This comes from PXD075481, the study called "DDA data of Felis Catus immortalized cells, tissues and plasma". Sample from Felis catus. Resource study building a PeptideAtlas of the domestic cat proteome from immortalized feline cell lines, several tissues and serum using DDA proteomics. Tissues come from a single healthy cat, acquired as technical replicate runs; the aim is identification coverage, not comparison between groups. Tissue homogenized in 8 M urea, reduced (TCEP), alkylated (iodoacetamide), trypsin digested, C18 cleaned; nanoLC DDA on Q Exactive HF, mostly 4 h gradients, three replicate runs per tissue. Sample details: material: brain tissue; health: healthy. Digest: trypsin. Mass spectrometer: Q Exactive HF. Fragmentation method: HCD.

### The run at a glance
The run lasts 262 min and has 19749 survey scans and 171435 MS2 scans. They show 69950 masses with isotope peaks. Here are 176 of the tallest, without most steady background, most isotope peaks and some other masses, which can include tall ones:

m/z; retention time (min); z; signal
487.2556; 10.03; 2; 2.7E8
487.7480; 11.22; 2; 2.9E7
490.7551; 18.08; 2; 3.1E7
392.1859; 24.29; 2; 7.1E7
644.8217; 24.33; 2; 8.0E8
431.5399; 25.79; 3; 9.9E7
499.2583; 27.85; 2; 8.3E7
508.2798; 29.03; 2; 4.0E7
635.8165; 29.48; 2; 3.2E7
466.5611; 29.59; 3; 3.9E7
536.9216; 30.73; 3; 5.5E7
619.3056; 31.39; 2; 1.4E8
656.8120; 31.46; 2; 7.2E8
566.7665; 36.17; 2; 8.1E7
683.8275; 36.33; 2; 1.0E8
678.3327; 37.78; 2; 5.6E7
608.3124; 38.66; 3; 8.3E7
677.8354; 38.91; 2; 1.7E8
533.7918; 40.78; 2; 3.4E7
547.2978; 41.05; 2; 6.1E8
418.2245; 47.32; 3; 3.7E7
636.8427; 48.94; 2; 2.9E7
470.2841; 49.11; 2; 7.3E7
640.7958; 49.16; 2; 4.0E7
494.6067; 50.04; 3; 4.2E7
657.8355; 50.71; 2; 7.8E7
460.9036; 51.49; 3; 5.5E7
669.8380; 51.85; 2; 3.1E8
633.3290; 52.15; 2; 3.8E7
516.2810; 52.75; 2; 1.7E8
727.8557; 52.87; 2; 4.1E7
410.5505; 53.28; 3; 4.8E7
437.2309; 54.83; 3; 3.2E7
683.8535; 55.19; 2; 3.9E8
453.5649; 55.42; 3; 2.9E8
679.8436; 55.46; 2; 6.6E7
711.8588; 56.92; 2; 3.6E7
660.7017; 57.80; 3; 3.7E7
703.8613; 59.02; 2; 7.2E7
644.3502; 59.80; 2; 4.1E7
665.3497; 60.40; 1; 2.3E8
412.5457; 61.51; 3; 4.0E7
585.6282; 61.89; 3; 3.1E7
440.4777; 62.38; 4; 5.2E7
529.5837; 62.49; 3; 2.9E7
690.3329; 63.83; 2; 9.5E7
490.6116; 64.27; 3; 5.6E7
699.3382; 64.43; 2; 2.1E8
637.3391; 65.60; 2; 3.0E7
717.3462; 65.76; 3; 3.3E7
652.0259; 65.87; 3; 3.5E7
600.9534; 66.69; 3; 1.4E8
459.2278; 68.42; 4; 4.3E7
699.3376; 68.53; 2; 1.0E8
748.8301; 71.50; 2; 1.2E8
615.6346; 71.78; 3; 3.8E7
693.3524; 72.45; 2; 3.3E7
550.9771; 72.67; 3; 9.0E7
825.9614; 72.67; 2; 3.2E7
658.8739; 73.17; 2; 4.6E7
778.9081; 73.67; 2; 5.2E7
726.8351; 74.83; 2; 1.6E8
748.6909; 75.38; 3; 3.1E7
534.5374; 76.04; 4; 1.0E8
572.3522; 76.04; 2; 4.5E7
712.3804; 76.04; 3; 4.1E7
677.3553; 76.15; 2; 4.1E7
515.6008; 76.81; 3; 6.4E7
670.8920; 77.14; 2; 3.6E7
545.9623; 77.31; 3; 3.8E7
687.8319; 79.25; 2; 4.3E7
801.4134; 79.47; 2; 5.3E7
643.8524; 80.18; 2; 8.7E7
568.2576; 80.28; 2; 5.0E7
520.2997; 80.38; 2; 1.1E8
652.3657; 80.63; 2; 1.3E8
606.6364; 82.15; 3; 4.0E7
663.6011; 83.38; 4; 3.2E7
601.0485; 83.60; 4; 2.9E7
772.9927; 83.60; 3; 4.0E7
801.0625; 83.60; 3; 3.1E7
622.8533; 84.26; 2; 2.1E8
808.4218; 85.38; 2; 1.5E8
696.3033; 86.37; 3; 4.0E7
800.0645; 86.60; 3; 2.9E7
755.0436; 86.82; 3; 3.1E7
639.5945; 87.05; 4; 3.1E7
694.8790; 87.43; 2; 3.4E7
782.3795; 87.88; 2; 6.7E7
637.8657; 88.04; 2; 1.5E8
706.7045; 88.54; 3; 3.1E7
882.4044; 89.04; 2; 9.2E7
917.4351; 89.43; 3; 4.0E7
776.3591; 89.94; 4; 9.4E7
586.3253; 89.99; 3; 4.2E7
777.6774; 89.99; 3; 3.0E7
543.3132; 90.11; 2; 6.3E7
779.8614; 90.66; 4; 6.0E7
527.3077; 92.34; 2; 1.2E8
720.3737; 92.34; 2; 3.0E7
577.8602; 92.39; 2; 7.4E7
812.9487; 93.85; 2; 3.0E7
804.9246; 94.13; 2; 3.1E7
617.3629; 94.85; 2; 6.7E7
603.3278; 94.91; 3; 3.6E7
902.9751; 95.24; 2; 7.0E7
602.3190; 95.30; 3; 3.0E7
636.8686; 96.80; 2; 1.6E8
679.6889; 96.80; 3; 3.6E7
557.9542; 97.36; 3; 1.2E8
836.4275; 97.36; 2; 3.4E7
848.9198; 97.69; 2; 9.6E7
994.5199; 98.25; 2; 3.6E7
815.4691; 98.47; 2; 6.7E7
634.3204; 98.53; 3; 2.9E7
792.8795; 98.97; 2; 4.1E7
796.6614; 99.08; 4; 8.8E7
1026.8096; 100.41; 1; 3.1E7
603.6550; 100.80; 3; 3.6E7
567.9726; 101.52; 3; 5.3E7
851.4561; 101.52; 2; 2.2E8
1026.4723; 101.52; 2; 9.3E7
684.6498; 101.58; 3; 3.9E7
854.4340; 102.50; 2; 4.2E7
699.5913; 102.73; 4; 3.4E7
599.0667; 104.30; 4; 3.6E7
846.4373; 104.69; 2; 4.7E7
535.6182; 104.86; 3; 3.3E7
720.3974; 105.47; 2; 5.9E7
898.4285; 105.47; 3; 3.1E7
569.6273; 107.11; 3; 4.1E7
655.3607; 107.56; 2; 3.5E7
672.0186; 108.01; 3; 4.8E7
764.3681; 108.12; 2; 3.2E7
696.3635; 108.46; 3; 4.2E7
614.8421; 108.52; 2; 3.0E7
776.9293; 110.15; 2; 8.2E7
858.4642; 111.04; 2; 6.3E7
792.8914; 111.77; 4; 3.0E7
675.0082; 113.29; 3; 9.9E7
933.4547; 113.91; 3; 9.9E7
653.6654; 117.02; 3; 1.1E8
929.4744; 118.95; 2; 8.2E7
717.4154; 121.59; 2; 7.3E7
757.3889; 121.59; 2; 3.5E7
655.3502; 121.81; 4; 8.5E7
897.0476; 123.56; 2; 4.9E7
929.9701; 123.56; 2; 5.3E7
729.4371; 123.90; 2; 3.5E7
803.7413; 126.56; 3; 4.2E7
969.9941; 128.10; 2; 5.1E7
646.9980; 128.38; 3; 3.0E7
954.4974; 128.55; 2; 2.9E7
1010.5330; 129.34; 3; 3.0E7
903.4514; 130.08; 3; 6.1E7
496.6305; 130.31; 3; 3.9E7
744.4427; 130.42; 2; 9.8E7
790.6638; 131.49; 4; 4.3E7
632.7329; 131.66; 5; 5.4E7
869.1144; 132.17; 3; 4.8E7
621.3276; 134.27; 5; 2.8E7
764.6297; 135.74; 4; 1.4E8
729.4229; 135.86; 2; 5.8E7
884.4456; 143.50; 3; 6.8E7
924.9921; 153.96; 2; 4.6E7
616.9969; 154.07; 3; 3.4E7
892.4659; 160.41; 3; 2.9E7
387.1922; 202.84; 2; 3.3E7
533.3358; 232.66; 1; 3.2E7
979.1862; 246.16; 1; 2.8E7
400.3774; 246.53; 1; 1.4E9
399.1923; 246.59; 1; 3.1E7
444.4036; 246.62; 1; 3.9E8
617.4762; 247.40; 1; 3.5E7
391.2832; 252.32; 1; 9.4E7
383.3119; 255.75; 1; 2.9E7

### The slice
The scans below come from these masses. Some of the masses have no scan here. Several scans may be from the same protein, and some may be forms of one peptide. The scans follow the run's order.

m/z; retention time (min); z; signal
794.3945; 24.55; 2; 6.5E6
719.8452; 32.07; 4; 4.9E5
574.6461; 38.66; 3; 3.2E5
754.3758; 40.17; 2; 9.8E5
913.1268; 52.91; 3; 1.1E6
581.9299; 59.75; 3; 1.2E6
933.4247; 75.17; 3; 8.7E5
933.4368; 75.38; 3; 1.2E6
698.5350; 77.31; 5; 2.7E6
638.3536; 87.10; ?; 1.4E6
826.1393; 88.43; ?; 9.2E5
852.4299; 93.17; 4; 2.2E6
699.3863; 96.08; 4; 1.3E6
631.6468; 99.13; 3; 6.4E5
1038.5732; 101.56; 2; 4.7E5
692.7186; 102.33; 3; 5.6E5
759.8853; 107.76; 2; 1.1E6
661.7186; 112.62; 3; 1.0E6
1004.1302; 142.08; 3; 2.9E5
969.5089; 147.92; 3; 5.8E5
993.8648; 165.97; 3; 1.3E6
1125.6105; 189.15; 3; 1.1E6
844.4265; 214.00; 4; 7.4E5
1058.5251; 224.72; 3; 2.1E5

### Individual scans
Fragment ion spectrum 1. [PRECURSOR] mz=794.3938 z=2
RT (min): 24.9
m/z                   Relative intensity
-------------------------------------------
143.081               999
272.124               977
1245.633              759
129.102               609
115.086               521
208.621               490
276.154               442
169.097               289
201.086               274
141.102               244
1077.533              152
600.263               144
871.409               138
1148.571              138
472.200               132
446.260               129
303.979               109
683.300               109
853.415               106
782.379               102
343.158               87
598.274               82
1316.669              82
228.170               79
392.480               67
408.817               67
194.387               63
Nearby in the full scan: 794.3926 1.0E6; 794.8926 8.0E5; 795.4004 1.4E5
Likeliest peptide: AAEAPASSEQTVAVKE (very high)
Matched peaks: 276.154 -> y(2); 446.260 -> y(4); 1077.533 -> y(10); 1148.571 -> y(11); 1245.633 -> y(12); 1316.669 -> y(13); 143.081 -> b(2); 272.124 -> b(3); 343.158 -> b(4); 598.274 -> b(7); 115.086 -> a(2); 141.102 -> AP-CO internal; 169.097 -> AP internal; 201.086 -> AE internal; 228.170 -> VK internal; 472.200 -> PASSE internal; 600.263 -> PASSEQ internal

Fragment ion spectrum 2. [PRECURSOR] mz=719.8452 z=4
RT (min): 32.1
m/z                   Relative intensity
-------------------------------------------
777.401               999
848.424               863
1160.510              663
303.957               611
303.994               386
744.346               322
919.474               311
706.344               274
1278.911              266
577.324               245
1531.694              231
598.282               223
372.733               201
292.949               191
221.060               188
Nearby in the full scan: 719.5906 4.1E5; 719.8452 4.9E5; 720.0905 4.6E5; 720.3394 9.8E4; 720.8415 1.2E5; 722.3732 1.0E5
Likeliest peptide: KAEGAGTEEEGTPKENEAQAAAETTEVK isolated at M+1 (low)
Matched peaks: 577.324 -> y(5); 777.401 -> y(7); 848.424 -> y(8); 919.474 -> y(9); 744.346 -> b(8); 1160.510 -> b(12); 598.282 -> b(7)-NH3

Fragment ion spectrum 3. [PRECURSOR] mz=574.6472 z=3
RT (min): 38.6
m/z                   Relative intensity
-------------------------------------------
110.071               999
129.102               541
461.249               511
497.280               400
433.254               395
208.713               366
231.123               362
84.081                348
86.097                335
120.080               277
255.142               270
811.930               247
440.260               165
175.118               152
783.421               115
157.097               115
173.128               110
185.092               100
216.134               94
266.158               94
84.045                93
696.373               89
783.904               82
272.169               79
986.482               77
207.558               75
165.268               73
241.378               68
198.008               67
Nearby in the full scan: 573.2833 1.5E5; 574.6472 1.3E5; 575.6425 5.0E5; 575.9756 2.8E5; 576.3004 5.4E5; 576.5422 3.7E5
Likeliest peptide: VGSSLRPSLEAQGPAPR (high)
Matched peaks: 175.118 -> y(1); 272.169 -> y(2); 440.260 -> y(4); 497.280 -> y(5); 696.373 -> y(7); 783.421 -> y(15)^2; 811.930 -> y(16)^2; 157.097 -> b(2); 255.142 -> y(2)-NH3; 129.102 -> a(2); 216.134 -> a(3); 185.092 -> PS internal; 84.045 -> Imm-E-H2O; 86.097 -> Imm-L/I

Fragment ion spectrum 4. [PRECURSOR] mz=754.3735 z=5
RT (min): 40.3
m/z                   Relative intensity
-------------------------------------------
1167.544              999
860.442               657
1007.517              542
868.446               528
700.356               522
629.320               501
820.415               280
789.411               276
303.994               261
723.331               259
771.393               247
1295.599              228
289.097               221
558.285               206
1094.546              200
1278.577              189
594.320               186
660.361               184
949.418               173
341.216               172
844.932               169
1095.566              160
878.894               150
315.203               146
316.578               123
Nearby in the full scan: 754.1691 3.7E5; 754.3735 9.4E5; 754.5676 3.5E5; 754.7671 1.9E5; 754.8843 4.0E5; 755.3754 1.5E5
Likeliest peptide: EDAPKAEPEQTEAAAEGKPEPPKAAEPEPAAAAGDAPK isolated at M+2 (low)
Matched peaks: 315.203 -> y(3); 558.285 -> y(6); 629.320 -> y(7); 700.356 -> y(8); 771.393 -> y(9); 868.446 -> y(10); 1094.546 -> y(12); 723.331 -> b(7)-H2O; 949.418 -> b(9)-H2O; 594.320 -> PPKAAE internal

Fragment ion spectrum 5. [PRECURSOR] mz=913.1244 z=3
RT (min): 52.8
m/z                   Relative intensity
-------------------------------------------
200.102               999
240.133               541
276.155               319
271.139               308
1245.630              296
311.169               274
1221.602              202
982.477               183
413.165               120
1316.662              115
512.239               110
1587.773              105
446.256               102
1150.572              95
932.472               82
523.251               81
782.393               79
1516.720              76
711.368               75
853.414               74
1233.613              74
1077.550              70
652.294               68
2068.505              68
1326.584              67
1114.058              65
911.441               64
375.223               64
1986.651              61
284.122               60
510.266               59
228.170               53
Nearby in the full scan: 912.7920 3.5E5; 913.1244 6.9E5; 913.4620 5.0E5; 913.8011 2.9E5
Likeliest peptide: AQAPAAPADEVKAAEAPASSEQTVAVKE isolated at M+1 (high)
Matched peaks: 276.155 -> y(2); 375.223 -> y(3); 446.256 -> y(4); 1077.550 -> y(10); 1245.630 -> y(12); 1316.662 -> y(13); 1587.773 -> y(16); 1114.058 -> y(22)^2; 1233.613 -> y(25)^2; 200.102 -> b(2); 271.139 -> b(3); 510.266 -> b(6); 228.170 -> VK internal; 240.133 -> APA internal; 284.122 -> PAD internal; 311.169 -> APAA internal; 413.165 -> PADE internal; 523.251 -> PAAPAD internal

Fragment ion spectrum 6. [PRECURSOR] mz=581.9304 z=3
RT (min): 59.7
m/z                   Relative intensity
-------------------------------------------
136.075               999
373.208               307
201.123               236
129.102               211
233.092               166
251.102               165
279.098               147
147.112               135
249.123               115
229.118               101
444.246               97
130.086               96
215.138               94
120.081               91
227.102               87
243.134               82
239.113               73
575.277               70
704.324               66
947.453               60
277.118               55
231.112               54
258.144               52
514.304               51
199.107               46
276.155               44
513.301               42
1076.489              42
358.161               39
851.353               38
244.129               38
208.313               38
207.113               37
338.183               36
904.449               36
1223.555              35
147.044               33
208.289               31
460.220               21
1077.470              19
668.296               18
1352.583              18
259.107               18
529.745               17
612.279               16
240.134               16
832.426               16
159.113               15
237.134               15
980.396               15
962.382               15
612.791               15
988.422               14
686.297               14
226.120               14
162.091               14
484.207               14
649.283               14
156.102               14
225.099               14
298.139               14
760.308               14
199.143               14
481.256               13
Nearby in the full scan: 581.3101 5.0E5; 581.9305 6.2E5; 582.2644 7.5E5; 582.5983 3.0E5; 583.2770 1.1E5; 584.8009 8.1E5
Likeliest peptide: YDIEFEDKEMAPEK (very high)
Matched peaks: 147.112 -> y(1); 276.155 -> y(2); 373.208 -> y(3); 444.246 -> y(4); 575.277 -> y(5); 704.324 -> y(6); 832.426 -> y(7); 947.453 -> y(8); 1076.489 -> y(9); 1223.555 -> y(10); 612.279 -> y(10)^2; 1352.583 -> y(11); 279.098 -> b(2); 668.296 -> b(5); 686.297 -> b(11)^2; 129.102 -> y(1)-H2O; 130.086 -> y(1)-NH3; 258.144 -> y(2)-H2O; 529.745 -> y(9)-H2O^2; 251.102 -> a(2); 199.107 -> PE-CO internal; 201.123 -> DI-CO internal; 215.138 -> IE-CO internal; 227.102 -> PE internal; 229.118 -> DI internal; 243.134 -> IE internal; 244.129 -> DK internal; 249.123 -> EF-CO internal; 259.107 -> EF-H2O internal; 277.118 -> EF internal; 298.139 -> APE internal; 358.161 -> DIE internal; 460.220 -> KEMA internal; 120.081 -> Imm-F; 136.075 -> Imm-Y

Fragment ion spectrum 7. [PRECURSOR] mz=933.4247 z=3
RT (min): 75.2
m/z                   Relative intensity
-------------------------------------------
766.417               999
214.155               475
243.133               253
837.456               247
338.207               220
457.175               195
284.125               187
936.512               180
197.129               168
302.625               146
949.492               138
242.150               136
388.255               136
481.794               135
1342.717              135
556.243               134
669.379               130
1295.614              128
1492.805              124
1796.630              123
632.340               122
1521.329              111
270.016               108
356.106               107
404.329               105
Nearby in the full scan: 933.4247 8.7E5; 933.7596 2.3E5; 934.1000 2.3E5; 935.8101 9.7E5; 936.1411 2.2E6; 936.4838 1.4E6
Likeliest peptide: QILEMSAEEDN(deam)LEEDDVAPSGHGLAK (low); or Q(deam)ILEMSAEEDNLEEDDVAPSGHGLAK (very low); or QILEMSAEEDNLEEDDVAPSGHGLAK isolated at M+1 (very low)
Matched peaks (top candidate): 388.255 -> y(4); 669.379 -> y(7); 766.417 -> y(8); 837.456 -> y(9); 936.512 -> y(10); 1295.614 -> y(13); 242.150 -> b(2); 338.207 -> b(3)-NH3; 214.155 -> a(2); 243.133 -> LE internal

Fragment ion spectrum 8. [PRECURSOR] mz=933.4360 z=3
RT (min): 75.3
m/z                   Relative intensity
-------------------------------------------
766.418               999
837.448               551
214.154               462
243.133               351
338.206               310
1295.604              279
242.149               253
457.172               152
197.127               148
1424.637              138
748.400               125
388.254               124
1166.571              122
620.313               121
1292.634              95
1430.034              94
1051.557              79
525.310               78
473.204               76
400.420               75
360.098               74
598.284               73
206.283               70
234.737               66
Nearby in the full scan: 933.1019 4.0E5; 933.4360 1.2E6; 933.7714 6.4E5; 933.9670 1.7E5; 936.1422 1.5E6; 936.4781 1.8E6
Likeliest peptide: QILEMSAEEDNLEEDDVAPSGHGLAK isolated at M+1 (moderate); or Q(deam)ILEMSAEEDNLEEDDVAPSGHGLAK (very low)
Matched peaks (top candidate): 388.254 -> y(4); 525.310 -> y(5); 766.418 -> y(8); 837.448 -> y(9); 1051.557 -> y(11); 1166.571 -> y(12); 1295.604 -> y(13); 1424.637 -> y(14); 242.149 -> b(2); 748.400 -> y(8)-H2O; 338.206 -> b(3)-NH3; 598.284 -> b(5)-NH3; 214.154 -> a(2); 243.133 -> LE internal; 360.098 -> EDD internal

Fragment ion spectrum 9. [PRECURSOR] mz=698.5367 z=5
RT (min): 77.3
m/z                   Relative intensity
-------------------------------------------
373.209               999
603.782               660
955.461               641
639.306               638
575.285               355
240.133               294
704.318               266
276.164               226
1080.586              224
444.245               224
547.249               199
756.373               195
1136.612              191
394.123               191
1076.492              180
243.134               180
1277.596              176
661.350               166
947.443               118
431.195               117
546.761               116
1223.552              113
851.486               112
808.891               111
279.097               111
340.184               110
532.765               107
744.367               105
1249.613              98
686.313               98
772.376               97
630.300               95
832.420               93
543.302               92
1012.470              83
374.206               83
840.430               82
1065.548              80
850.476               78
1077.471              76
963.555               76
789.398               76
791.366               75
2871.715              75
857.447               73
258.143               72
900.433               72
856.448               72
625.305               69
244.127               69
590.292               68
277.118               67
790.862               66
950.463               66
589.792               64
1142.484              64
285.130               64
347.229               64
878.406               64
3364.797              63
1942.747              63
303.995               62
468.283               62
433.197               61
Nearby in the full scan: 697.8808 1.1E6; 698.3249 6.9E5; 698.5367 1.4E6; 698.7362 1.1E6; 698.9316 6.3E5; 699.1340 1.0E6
Likeliest peptide: LSWRPAEDHNAPIEKYDIEFEDKEMAPEK isolated at M+1 (very high)
Matched peaks: 373.209 -> y(3); 444.245 -> y(4); 575.285 -> y(5); 704.318 -> y(6); 832.420 -> y(7); 947.443 -> y(8); 1076.492 -> y(9); 1223.552 -> y(10); 790.862 -> y(13)^2; 543.302 -> b(4); 840.430 -> b(7); 955.461 -> b(8); 546.761 -> b(9)^2; 603.782 -> b(10)^2; 1277.596 -> b(11); 639.306 -> b(11)^2; 744.367 -> b(13)^2; 808.891 -> b(14)^2; 258.143 -> y(2)-H2O; 686.313 -> y(6)-H2O; 630.300 -> b(11)-H2O^2; 243.134 -> IE internal; 244.127 -> DK internal; 277.118 -> EF internal; 279.097 -> YD internal; 340.184 -> PIE internal; 468.283 -> PIEK internal; 791.366 -> y(13)^2 13C

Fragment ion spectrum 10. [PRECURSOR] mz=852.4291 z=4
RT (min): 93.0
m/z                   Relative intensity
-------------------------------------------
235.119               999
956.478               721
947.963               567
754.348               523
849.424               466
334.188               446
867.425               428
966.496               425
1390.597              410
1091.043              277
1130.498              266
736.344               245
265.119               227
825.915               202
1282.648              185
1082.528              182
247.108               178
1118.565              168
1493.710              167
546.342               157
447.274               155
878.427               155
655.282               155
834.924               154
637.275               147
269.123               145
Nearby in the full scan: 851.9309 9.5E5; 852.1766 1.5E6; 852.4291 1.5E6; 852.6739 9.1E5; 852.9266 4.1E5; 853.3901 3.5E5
Likeliest peptide: EYQPHVIVSTAGPNPFSTLTDRELEEYRR isolated at M+2 (low); or EYQPHVIVSTAGPN(deam)PFSTLTDRELEEYRR isolated at M+1 (very low)
Matched peaks (top candidate): 956.478 -> y(15)^2; 655.282 -> b(5); 754.348 -> b(6); 867.425 -> b(7); 966.496 -> b(8); 1282.648 -> b(12); 1493.710 -> b(14); 825.915 -> y(13)-NH3^2; 947.963 -> y(15)-NH3^2; 637.275 -> b(5)-H2O; 736.344 -> b(6)-H2O; 849.424 -> b(7)-H2O; 265.119 -> a(2); 235.119 -> PH internal; 269.123 -> GPN internal; 334.188 -> PHV internal

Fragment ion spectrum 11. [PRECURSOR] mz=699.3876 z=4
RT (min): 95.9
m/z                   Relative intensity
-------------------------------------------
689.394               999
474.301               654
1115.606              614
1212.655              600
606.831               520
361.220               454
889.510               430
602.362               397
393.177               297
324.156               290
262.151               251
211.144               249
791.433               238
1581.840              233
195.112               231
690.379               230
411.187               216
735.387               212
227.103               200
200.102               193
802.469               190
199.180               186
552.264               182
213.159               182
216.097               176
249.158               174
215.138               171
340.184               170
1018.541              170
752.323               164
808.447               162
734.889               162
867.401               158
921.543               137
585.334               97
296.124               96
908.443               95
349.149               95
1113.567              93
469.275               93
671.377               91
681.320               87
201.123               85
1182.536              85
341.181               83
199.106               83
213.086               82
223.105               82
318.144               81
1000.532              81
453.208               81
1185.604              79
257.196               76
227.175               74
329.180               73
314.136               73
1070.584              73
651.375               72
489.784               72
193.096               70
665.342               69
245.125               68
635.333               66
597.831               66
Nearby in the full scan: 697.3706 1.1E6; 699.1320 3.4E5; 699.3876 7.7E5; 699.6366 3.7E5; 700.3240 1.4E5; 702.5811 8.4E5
Likeliest peptide: KKPDPLEIGYQAQLPPESLSQLVSR isolated at M+1 (very high)
Matched peaks: 262.151 -> y(2); 361.220 -> y(3); 474.301 -> y(4); 602.362 -> y(5); 689.394 -> y(6); 802.469 -> y(7); 889.510 -> y(8); 1018.541 -> y(9); 1115.606 -> y(10); 1212.655 -> y(11); 606.831 -> y(11)^2; 257.196 -> b(2); 469.275 -> b(4); 808.447 -> b(7); 921.543 -> b(8); 489.784 -> b(9)^2; 635.333 -> b(11)^2; 734.889 -> b(13)^2; 1581.840 -> b(14); 791.433 -> b(14)^2; 245.125 -> y(2)-NH3; 585.334 -> y(5)-NH3; 671.377 -> y(6)-H2O; 1000.532 -> y(9)-H2O; 597.831 -> y(11)-H2O^2; 195.112 -> PP internal; 199.106 -> PE-CO internal; 200.102 -> QA internal; 201.123 -> SL internal; 211.144 -> PL internal; 213.086 -> PD internal; 213.159 -> LV internal; 216.097 -> SQ internal; 227.103 -> PE internal; 296.124 -> PES-H2O internal; 314.136 -> PES internal; 324.156 -> PPE internal; 329.180 -> LSQ internal; 340.184 -> PLE internal; 341.181 -> KPD internal; 349.149 -> GYQ internal; 411.187 -> PPES internal; 552.264 -> PDPLE internal; 735.387 -> b(13)^2 13C

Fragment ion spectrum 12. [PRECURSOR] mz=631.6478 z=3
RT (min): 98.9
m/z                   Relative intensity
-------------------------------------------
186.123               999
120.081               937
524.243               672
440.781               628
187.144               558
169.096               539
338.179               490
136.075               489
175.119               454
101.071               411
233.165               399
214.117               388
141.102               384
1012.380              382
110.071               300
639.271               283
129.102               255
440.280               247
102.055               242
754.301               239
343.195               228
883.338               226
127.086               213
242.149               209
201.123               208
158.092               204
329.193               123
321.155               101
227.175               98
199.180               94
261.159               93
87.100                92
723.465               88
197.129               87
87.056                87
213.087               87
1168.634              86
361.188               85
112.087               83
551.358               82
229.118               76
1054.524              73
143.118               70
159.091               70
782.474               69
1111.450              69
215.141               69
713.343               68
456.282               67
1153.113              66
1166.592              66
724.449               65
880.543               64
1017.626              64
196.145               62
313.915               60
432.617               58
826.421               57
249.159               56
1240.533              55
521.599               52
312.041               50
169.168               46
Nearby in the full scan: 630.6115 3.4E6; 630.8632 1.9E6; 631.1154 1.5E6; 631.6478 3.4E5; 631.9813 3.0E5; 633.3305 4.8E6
Likeliest peptide: TLQLLNVVEEDDGEYR (very high)
Matched peaks: 175.119 -> y(1); 338.179 -> y(2); 524.243 -> y(4); 639.271 -> y(5); 754.301 -> y(6); 883.338 -> y(7); 1012.380 -> y(8); 1111.450 -> y(9); 215.141 -> b(2); 343.195 -> b(3); 456.282 -> b(4); 782.474 -> b(7); 158.092 -> y(1)-NH3; 321.155 -> y(2)-NH3; 197.129 -> b(2)-H2O; 551.358 -> b(5)-H2O; 187.144 -> a(2); 87.056 -> Imm-N; 101.071 -> Imm-Q; 102.055 -> Imm-E; 112.087 -> Imm-R-NH3; 136.075 -> Imm-Y

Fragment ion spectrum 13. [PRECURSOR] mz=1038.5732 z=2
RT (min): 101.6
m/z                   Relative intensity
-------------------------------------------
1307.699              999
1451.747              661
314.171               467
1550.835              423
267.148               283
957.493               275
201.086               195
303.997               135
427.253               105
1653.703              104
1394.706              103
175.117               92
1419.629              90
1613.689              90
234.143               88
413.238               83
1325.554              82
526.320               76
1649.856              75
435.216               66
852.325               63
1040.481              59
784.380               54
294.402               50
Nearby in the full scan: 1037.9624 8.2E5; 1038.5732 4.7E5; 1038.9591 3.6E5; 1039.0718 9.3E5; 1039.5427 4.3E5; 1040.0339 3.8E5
Likeliest peptide: AELLVVGSPGPVPQLELSDR (high)
Matched peaks: 175.117 -> y(1); 957.493 -> y(8); 1307.699 -> y(12); 1394.706 -> y(13); 1451.747 -> y(14); 1550.835 -> y(15); 1649.856 -> y(16); 201.086 -> b(2); 314.171 -> b(3); 427.253 -> b(4); 526.320 -> b(5)

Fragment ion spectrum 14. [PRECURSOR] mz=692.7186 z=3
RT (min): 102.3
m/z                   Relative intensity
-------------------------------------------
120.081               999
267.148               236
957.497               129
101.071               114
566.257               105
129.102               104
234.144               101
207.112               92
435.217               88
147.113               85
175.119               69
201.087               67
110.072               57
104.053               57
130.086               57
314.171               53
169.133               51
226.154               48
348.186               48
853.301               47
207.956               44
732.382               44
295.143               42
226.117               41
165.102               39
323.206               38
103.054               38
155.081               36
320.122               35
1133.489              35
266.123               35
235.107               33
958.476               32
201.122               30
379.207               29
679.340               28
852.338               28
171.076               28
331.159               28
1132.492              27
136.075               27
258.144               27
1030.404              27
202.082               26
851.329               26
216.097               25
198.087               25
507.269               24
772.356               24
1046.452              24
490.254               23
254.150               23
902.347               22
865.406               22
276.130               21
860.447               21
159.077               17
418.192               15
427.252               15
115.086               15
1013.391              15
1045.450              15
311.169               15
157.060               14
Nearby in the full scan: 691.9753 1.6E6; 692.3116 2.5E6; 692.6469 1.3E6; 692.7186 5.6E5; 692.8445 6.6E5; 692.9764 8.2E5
Same neutral mass as scan 13, at another charge. Shared peaks include that scan's b(2), b(3), b(4), y(1) and y(8).
Likeliest peptide: AELLVVGSPGPVPQLELSDR (high)
Matched peaks: 175.119 -> y(1); 732.382 -> y(6); 860.447 -> y(7); 957.497 -> y(8); 201.087 -> b(2); 314.171 -> b(3); 427.252 -> b(4); 101.071 -> Imm-Q

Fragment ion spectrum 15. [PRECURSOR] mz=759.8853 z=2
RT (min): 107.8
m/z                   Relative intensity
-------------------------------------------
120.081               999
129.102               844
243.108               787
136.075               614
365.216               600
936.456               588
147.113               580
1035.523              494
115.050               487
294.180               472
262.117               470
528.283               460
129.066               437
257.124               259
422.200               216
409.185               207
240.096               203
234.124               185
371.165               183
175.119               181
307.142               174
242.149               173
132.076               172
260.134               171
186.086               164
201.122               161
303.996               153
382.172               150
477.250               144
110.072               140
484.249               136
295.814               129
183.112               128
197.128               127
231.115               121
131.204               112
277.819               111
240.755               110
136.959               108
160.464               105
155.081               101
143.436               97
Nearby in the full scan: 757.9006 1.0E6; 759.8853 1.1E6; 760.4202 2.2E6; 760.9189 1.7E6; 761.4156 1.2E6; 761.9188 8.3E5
Likeliest peptide: GGQQLVFNFYAFK (very high)
Matched peaks: 147.113 -> y(1); 294.180 -> y(2); 365.216 -> y(3); 528.283 -> y(4); 936.456 -> y(7); 1035.523 -> y(8); 115.050 -> b(2); 243.108 -> b(3); 371.165 -> b(4); 484.249 -> b(5); 129.102 -> y(1)-H2O; 186.086 -> GQ internal; 234.124 -> FN-CO internal; 242.149 -> QL internal; 257.124 -> QQ internal; 262.117 -> FN internal; 382.172 -> FYA internal; 409.185 -> FNF internal; 120.081 -> Imm-F; 136.075 -> Imm-Y

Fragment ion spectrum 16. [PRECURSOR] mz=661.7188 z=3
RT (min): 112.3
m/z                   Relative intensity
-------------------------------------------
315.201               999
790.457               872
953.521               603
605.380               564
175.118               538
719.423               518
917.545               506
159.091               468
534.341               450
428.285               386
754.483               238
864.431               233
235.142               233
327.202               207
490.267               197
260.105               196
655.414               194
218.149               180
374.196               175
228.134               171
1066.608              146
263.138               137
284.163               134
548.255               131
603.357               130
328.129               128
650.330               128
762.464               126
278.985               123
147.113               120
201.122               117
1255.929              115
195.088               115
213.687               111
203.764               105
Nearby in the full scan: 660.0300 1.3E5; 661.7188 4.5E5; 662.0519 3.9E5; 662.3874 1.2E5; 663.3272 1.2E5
Likeliest peptide: HGLLLANAYIYVVQLPAK (very high)
Matched peaks: 147.113 -> y(1); 218.149 -> y(2); 315.201 -> y(3); 428.285 -> y(4); 655.414 -> y(6); 754.483 -> y(7); 917.545 -> y(8); 195.088 -> b(2); 534.341 -> b(5); 605.380 -> b(6); 719.423 -> b(7); 790.457 -> b(8); 953.521 -> b(9); 1066.608 -> b(10); 201.122 -> y(2)-NH3; 762.464 -> a(8); 228.134 -> VQ internal; 235.142 -> YV-CO internal; 263.138 -> YV internal; 327.202 -> VVQ internal; 490.267 -> YVVQ internal

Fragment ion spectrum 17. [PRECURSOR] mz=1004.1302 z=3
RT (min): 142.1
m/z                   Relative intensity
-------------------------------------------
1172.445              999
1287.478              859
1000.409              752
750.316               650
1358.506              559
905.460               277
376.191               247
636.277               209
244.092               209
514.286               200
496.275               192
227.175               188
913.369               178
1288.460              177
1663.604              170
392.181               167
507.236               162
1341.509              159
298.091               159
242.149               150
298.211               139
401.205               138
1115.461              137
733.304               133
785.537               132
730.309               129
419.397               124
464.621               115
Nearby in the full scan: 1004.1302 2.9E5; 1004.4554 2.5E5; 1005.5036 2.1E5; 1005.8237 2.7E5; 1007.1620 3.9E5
Likeliest peptide: LLASEIYDILQSSSMADGDSYNEMNSR isolated at M+1 (high)
Matched peaks: 376.191 -> y(3); 507.236 -> y(4); 636.277 -> y(5); 750.316 -> y(6); 913.369 -> y(7); 1000.409 -> y(8); 1115.461 -> y(9); 1172.445 -> y(10); 1287.478 -> y(11); 1358.506 -> y(12); 1663.604 -> y(15); 227.175 -> b(2); 298.211 -> b(3); 514.286 -> b(5); 905.460 -> b(8); 733.304 -> y(6)-NH3; 1341.509 -> y(12)-NH3; 496.275 -> b(5)-H2O; 242.149 -> LQ internal; 244.092 -> NE internal; 392.181 -> IYD internal

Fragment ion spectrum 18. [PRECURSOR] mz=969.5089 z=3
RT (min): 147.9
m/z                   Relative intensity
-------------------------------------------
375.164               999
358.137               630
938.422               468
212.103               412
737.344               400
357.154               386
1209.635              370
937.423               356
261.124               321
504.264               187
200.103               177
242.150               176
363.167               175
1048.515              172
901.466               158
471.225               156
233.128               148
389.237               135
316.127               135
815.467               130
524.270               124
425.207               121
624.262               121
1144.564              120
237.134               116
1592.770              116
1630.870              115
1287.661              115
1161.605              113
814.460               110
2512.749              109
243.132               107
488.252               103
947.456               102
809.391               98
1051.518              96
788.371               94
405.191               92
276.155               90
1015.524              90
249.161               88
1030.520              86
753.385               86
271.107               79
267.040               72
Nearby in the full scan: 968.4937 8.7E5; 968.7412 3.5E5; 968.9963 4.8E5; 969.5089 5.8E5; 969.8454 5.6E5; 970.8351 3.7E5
Likeliest peptide: NPYLPPETVTYLKDILTSNEIDIEK isolated at M+1 (high)
Matched peaks: 276.155 -> y(2); 389.237 -> y(3); 504.264 -> y(4); 947.456 -> y(8); 1048.515 -> y(9); 1161.605 -> y(10); 1630.870 -> y(14); 1209.635 -> y(21)^2; 212.103 -> b(2); 375.164 -> b(3); 488.252 -> b(4); 1030.520 -> y(9)-H2O; 1144.564 -> y(10)-NH3; 357.154 -> b(3)-H2O; 358.137 -> b(3)-NH3; 471.225 -> b(4)-NH3; 233.128 -> PY-CO internal; 243.132 -> EI internal; 261.124 -> PY internal; 524.270 -> PPETV internal

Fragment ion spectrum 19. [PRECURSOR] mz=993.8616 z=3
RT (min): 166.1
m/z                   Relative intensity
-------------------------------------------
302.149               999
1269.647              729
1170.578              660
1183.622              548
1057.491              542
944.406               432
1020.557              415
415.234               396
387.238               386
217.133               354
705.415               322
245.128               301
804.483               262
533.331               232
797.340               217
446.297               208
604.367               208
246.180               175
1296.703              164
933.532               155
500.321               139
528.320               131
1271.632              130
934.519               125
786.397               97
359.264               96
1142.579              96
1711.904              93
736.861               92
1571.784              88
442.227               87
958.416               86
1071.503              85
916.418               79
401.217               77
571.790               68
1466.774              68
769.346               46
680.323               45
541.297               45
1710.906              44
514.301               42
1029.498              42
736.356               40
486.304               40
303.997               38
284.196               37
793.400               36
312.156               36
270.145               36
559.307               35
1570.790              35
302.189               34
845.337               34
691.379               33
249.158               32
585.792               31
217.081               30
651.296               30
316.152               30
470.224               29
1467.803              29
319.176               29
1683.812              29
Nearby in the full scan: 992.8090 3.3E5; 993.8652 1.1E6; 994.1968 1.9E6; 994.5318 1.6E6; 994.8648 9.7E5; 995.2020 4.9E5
Likeliest peptide: VSSEQEHFLIVPFGLLYSEVTASSLVK (very high)
Matched peaks: 246.180 -> y(2); 359.264 -> y(3); 446.297 -> y(4); 533.331 -> y(5); 604.367 -> y(6); 705.415 -> y(7); 804.483 -> y(8); 933.532 -> y(9); 1020.557 -> y(10); 1183.622 -> y(11); 1296.703 -> y(12); 797.340 -> b(7); 944.406 -> b(8); 1057.491 -> b(9); 1170.578 -> b(10); 585.792 -> b(10)^2; 1269.647 -> b(11); 1570.790 -> b(14); 769.346 -> a(7); 916.418 -> a(8); 1029.498 -> a(9); 1142.579 -> a(10); 217.081 -> SE internal; 217.133 -> PF-CO internal; 245.128 -> PF internal; 284.196 -> GLL internal; 302.149 -> PFG internal; 316.152 -> SEV internal; 401.217 -> VPFG internal; 415.234 -> PFGL internal; 528.320 -> PFGLL internal; 691.379 -> PFGLLY internal

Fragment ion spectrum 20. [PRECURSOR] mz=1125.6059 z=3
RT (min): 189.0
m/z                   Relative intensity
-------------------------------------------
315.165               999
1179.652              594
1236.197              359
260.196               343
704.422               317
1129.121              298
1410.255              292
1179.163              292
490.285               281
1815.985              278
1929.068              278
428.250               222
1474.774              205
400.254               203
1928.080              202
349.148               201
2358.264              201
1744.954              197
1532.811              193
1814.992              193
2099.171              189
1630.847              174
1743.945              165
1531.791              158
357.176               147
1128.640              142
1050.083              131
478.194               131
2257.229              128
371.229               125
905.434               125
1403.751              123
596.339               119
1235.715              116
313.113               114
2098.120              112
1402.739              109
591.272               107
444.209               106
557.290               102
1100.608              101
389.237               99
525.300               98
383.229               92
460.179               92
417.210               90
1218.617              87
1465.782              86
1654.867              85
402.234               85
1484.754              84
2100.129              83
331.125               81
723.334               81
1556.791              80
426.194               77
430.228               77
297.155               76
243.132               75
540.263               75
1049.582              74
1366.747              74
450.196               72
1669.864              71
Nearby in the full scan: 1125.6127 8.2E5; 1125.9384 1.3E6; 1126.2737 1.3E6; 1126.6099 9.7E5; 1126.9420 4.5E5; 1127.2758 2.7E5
Likeliest peptide: SLNIESNFITGTGILALVEALRENDTLTEIK (very high)
Matched peaks: 260.196 -> y(2); 389.237 -> y(3); 490.285 -> y(4); 704.422 -> y(6); 1218.617 -> y(10); 1402.739 -> y(12); 1531.791 -> y(13); 1630.847 -> y(14); 1743.945 -> y(15); 1814.992 -> y(16); 1928.080 -> y(17); 1049.582 -> y(19)^2; 1128.640 -> y(21)^2; 1179.163 -> y(22)^2; 1235.715 -> y(23)^2; 315.165 -> b(3); 428.250 -> b(4); 557.290 -> b(5); 905.434 -> b(8); 1744.954 -> b(17); 371.229 -> y(3)-H2O; 1465.782 -> y(27)-NH3^2; 297.155 -> b(3)-H2O; 540.263 -> b(5)-NH3; 400.254 -> a(4); 243.132 -> IE internal; 313.113 -> ESN-H2O internal; 331.125 -> ESN internal; 349.148 -> SNF internal; 357.176 -> NIE internal; 444.209 -> NIES internal; 478.194 -> ESNF internal; 1050.083 -> y(19)^2 13C; 1403.751 -> y(12) 13C; 1815.985 -> y(16) 13C; 1929.068 -> y(17) 13C

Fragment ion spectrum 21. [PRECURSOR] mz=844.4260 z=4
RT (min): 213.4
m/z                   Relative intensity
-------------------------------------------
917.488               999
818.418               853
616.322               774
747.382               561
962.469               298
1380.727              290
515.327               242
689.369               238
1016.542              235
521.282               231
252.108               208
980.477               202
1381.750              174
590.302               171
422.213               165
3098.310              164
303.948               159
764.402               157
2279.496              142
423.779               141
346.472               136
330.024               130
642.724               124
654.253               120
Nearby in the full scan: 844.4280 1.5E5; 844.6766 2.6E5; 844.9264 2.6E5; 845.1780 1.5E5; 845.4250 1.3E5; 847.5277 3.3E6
Likeliest peptide: NHGLVSVGESVEEAFYYIHNLVVACEIQVR (high)
Matched peaks: 515.327 -> y(4); 747.382 -> y(6); 818.418 -> y(7); 917.488 -> y(8); 1016.542 -> y(9); 1380.727 -> y(12); 252.108 -> b(2); 422.213 -> b(4); 521.282 -> b(5); 764.402 -> b(8); 980.477 -> b(10); 590.302 -> b(6)-H2O; 689.369 -> b(7)-H2O; 962.469 -> b(10)-H2O

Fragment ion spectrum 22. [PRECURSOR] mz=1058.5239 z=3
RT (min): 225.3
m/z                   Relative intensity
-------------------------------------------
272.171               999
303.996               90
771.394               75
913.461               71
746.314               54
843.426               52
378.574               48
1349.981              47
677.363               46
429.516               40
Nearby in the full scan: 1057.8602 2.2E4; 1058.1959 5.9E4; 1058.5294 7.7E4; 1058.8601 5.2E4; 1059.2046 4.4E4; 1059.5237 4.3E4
Likeliest peptide: DSEPDLAQLLVDQIYENAMIAAGLVDDPR isolated at M+2 (low); or DSEPDLAQLLVDQIYEN(deam)AMIAAGLVDDPR isolated at M+1 (very low)
Matched peaks (top candidate): 272.171 -> y(2); 771.394 -> y(7); 913.461 -> y(9)

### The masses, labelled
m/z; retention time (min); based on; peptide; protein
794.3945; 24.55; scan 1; AAEAPASSEQTVAVKE; BASP1
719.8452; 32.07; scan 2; KAEGAGTEEEGTPKENEAQAAAETTEVK isolated at M+1 (uncertain); BASP1, if the peptide is right
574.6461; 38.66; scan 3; VGSSLRPSLEAQGPAPR; BSN
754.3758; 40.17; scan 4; EDAPKAEPEQTEAAAEGKPEPPKAAEPEPAAAAGDAPK isolated at M+2 (uncertain); BASP1, if the peptide is right
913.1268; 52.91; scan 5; AQAPAAPADEVKAAEAPASSEQTVAVKE isolated at M+1; BASP1
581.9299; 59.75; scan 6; YDIEFEDKEMAPEK; L1CAM
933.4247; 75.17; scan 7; QILEMSAEEDN(deam)LEEDDVAPSGHGLAK (uncertain); BSN
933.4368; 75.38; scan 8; QILEMSAEEDNLEEDDVAPSGHGLAK isolated at M+1 (uncertain); BSN
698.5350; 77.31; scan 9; LSWRPAEDHNAPIEKYDIEFEDKEMAPEK isolated at M+1; L1CAM
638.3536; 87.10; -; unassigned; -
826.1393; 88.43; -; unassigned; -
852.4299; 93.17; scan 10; EYQPHVIVSTAGPNPFSTLTDRELEEYRR isolated at M+2 (only a guess); ADD1, if the peptide is right
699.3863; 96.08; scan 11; KKPDPLEIGYQAQLPPESLSQLVSR isolated at M+1; BSN
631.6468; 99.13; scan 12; TLQLLNVVEEDDGEYR; L1CAM
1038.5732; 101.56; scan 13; AELLVVGSPGPVPQLELSDR; L1CAM
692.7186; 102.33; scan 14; AELLVVGSPGPVPQLELSDR; L1CAM
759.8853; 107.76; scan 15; GGQQLVFNFYAFK; ANK3
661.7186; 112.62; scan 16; HGLLLANAYIYVVQLPAK; L1CAM
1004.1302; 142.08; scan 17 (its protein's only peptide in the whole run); LLASEIYDILQSSSMADGDSYNEMNSR isolated at M+1; ARMC1 (rests on one peptide)
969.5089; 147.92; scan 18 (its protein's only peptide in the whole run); NPYLPPETVTYLKDILTSNEIDIEK isolated at M+1; CREG1 (rests on one peptide)
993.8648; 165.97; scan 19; VSSEQEHFLIVPFGLLYSEVTASSLVK; ADD1
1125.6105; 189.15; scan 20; SLNIESNFITGTGILALVEALRENDTLTEIK; NANS
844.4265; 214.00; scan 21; NHGLVSVGESVEEAFYYIHNLVVACEIQVR; ADD1
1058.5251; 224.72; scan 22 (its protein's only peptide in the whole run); DSEPDLAQLLVDQIYENAMIAAGLVDDPR isolated at M+2 (only a guess); TRAP1, if the peptide is right (rests on one peptide)

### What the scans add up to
- Scans 1 and 5: 2 peptides of Brain abundant membrane attached signal protein 1 (BASP1, A0ABI7YMM6). These scans cover residues 214-241 of its 241 residues. Scans 2 and 4 may belong here too.
- Scans 3, 7, 8 and 11: 3 peptides of Zinc finger piccolo-type domain-containing protein (BSN, A0ABI7ZKT6). These scans cover residues 728-744, 847-872 and 2760-2784 of its 3927 residues.
- Scans 6, 9, 12, 13, 14 and 16: 5 peptides of L1 cell adhesion molecule (L1CAM, A0ABI7VRW1). These scans cover residues 535-550, 649-666, 843-862 and 872-900 of its 1495 residues.
- Scans 19 and 21: 2 peptides of Class II aldolase/adducin N-terminal domain-containing protein (ADD1, A0ABI7ZW12). These scans cover residues 173-199 and 301-330 of its 739 residues. Scan 10 may belong here too.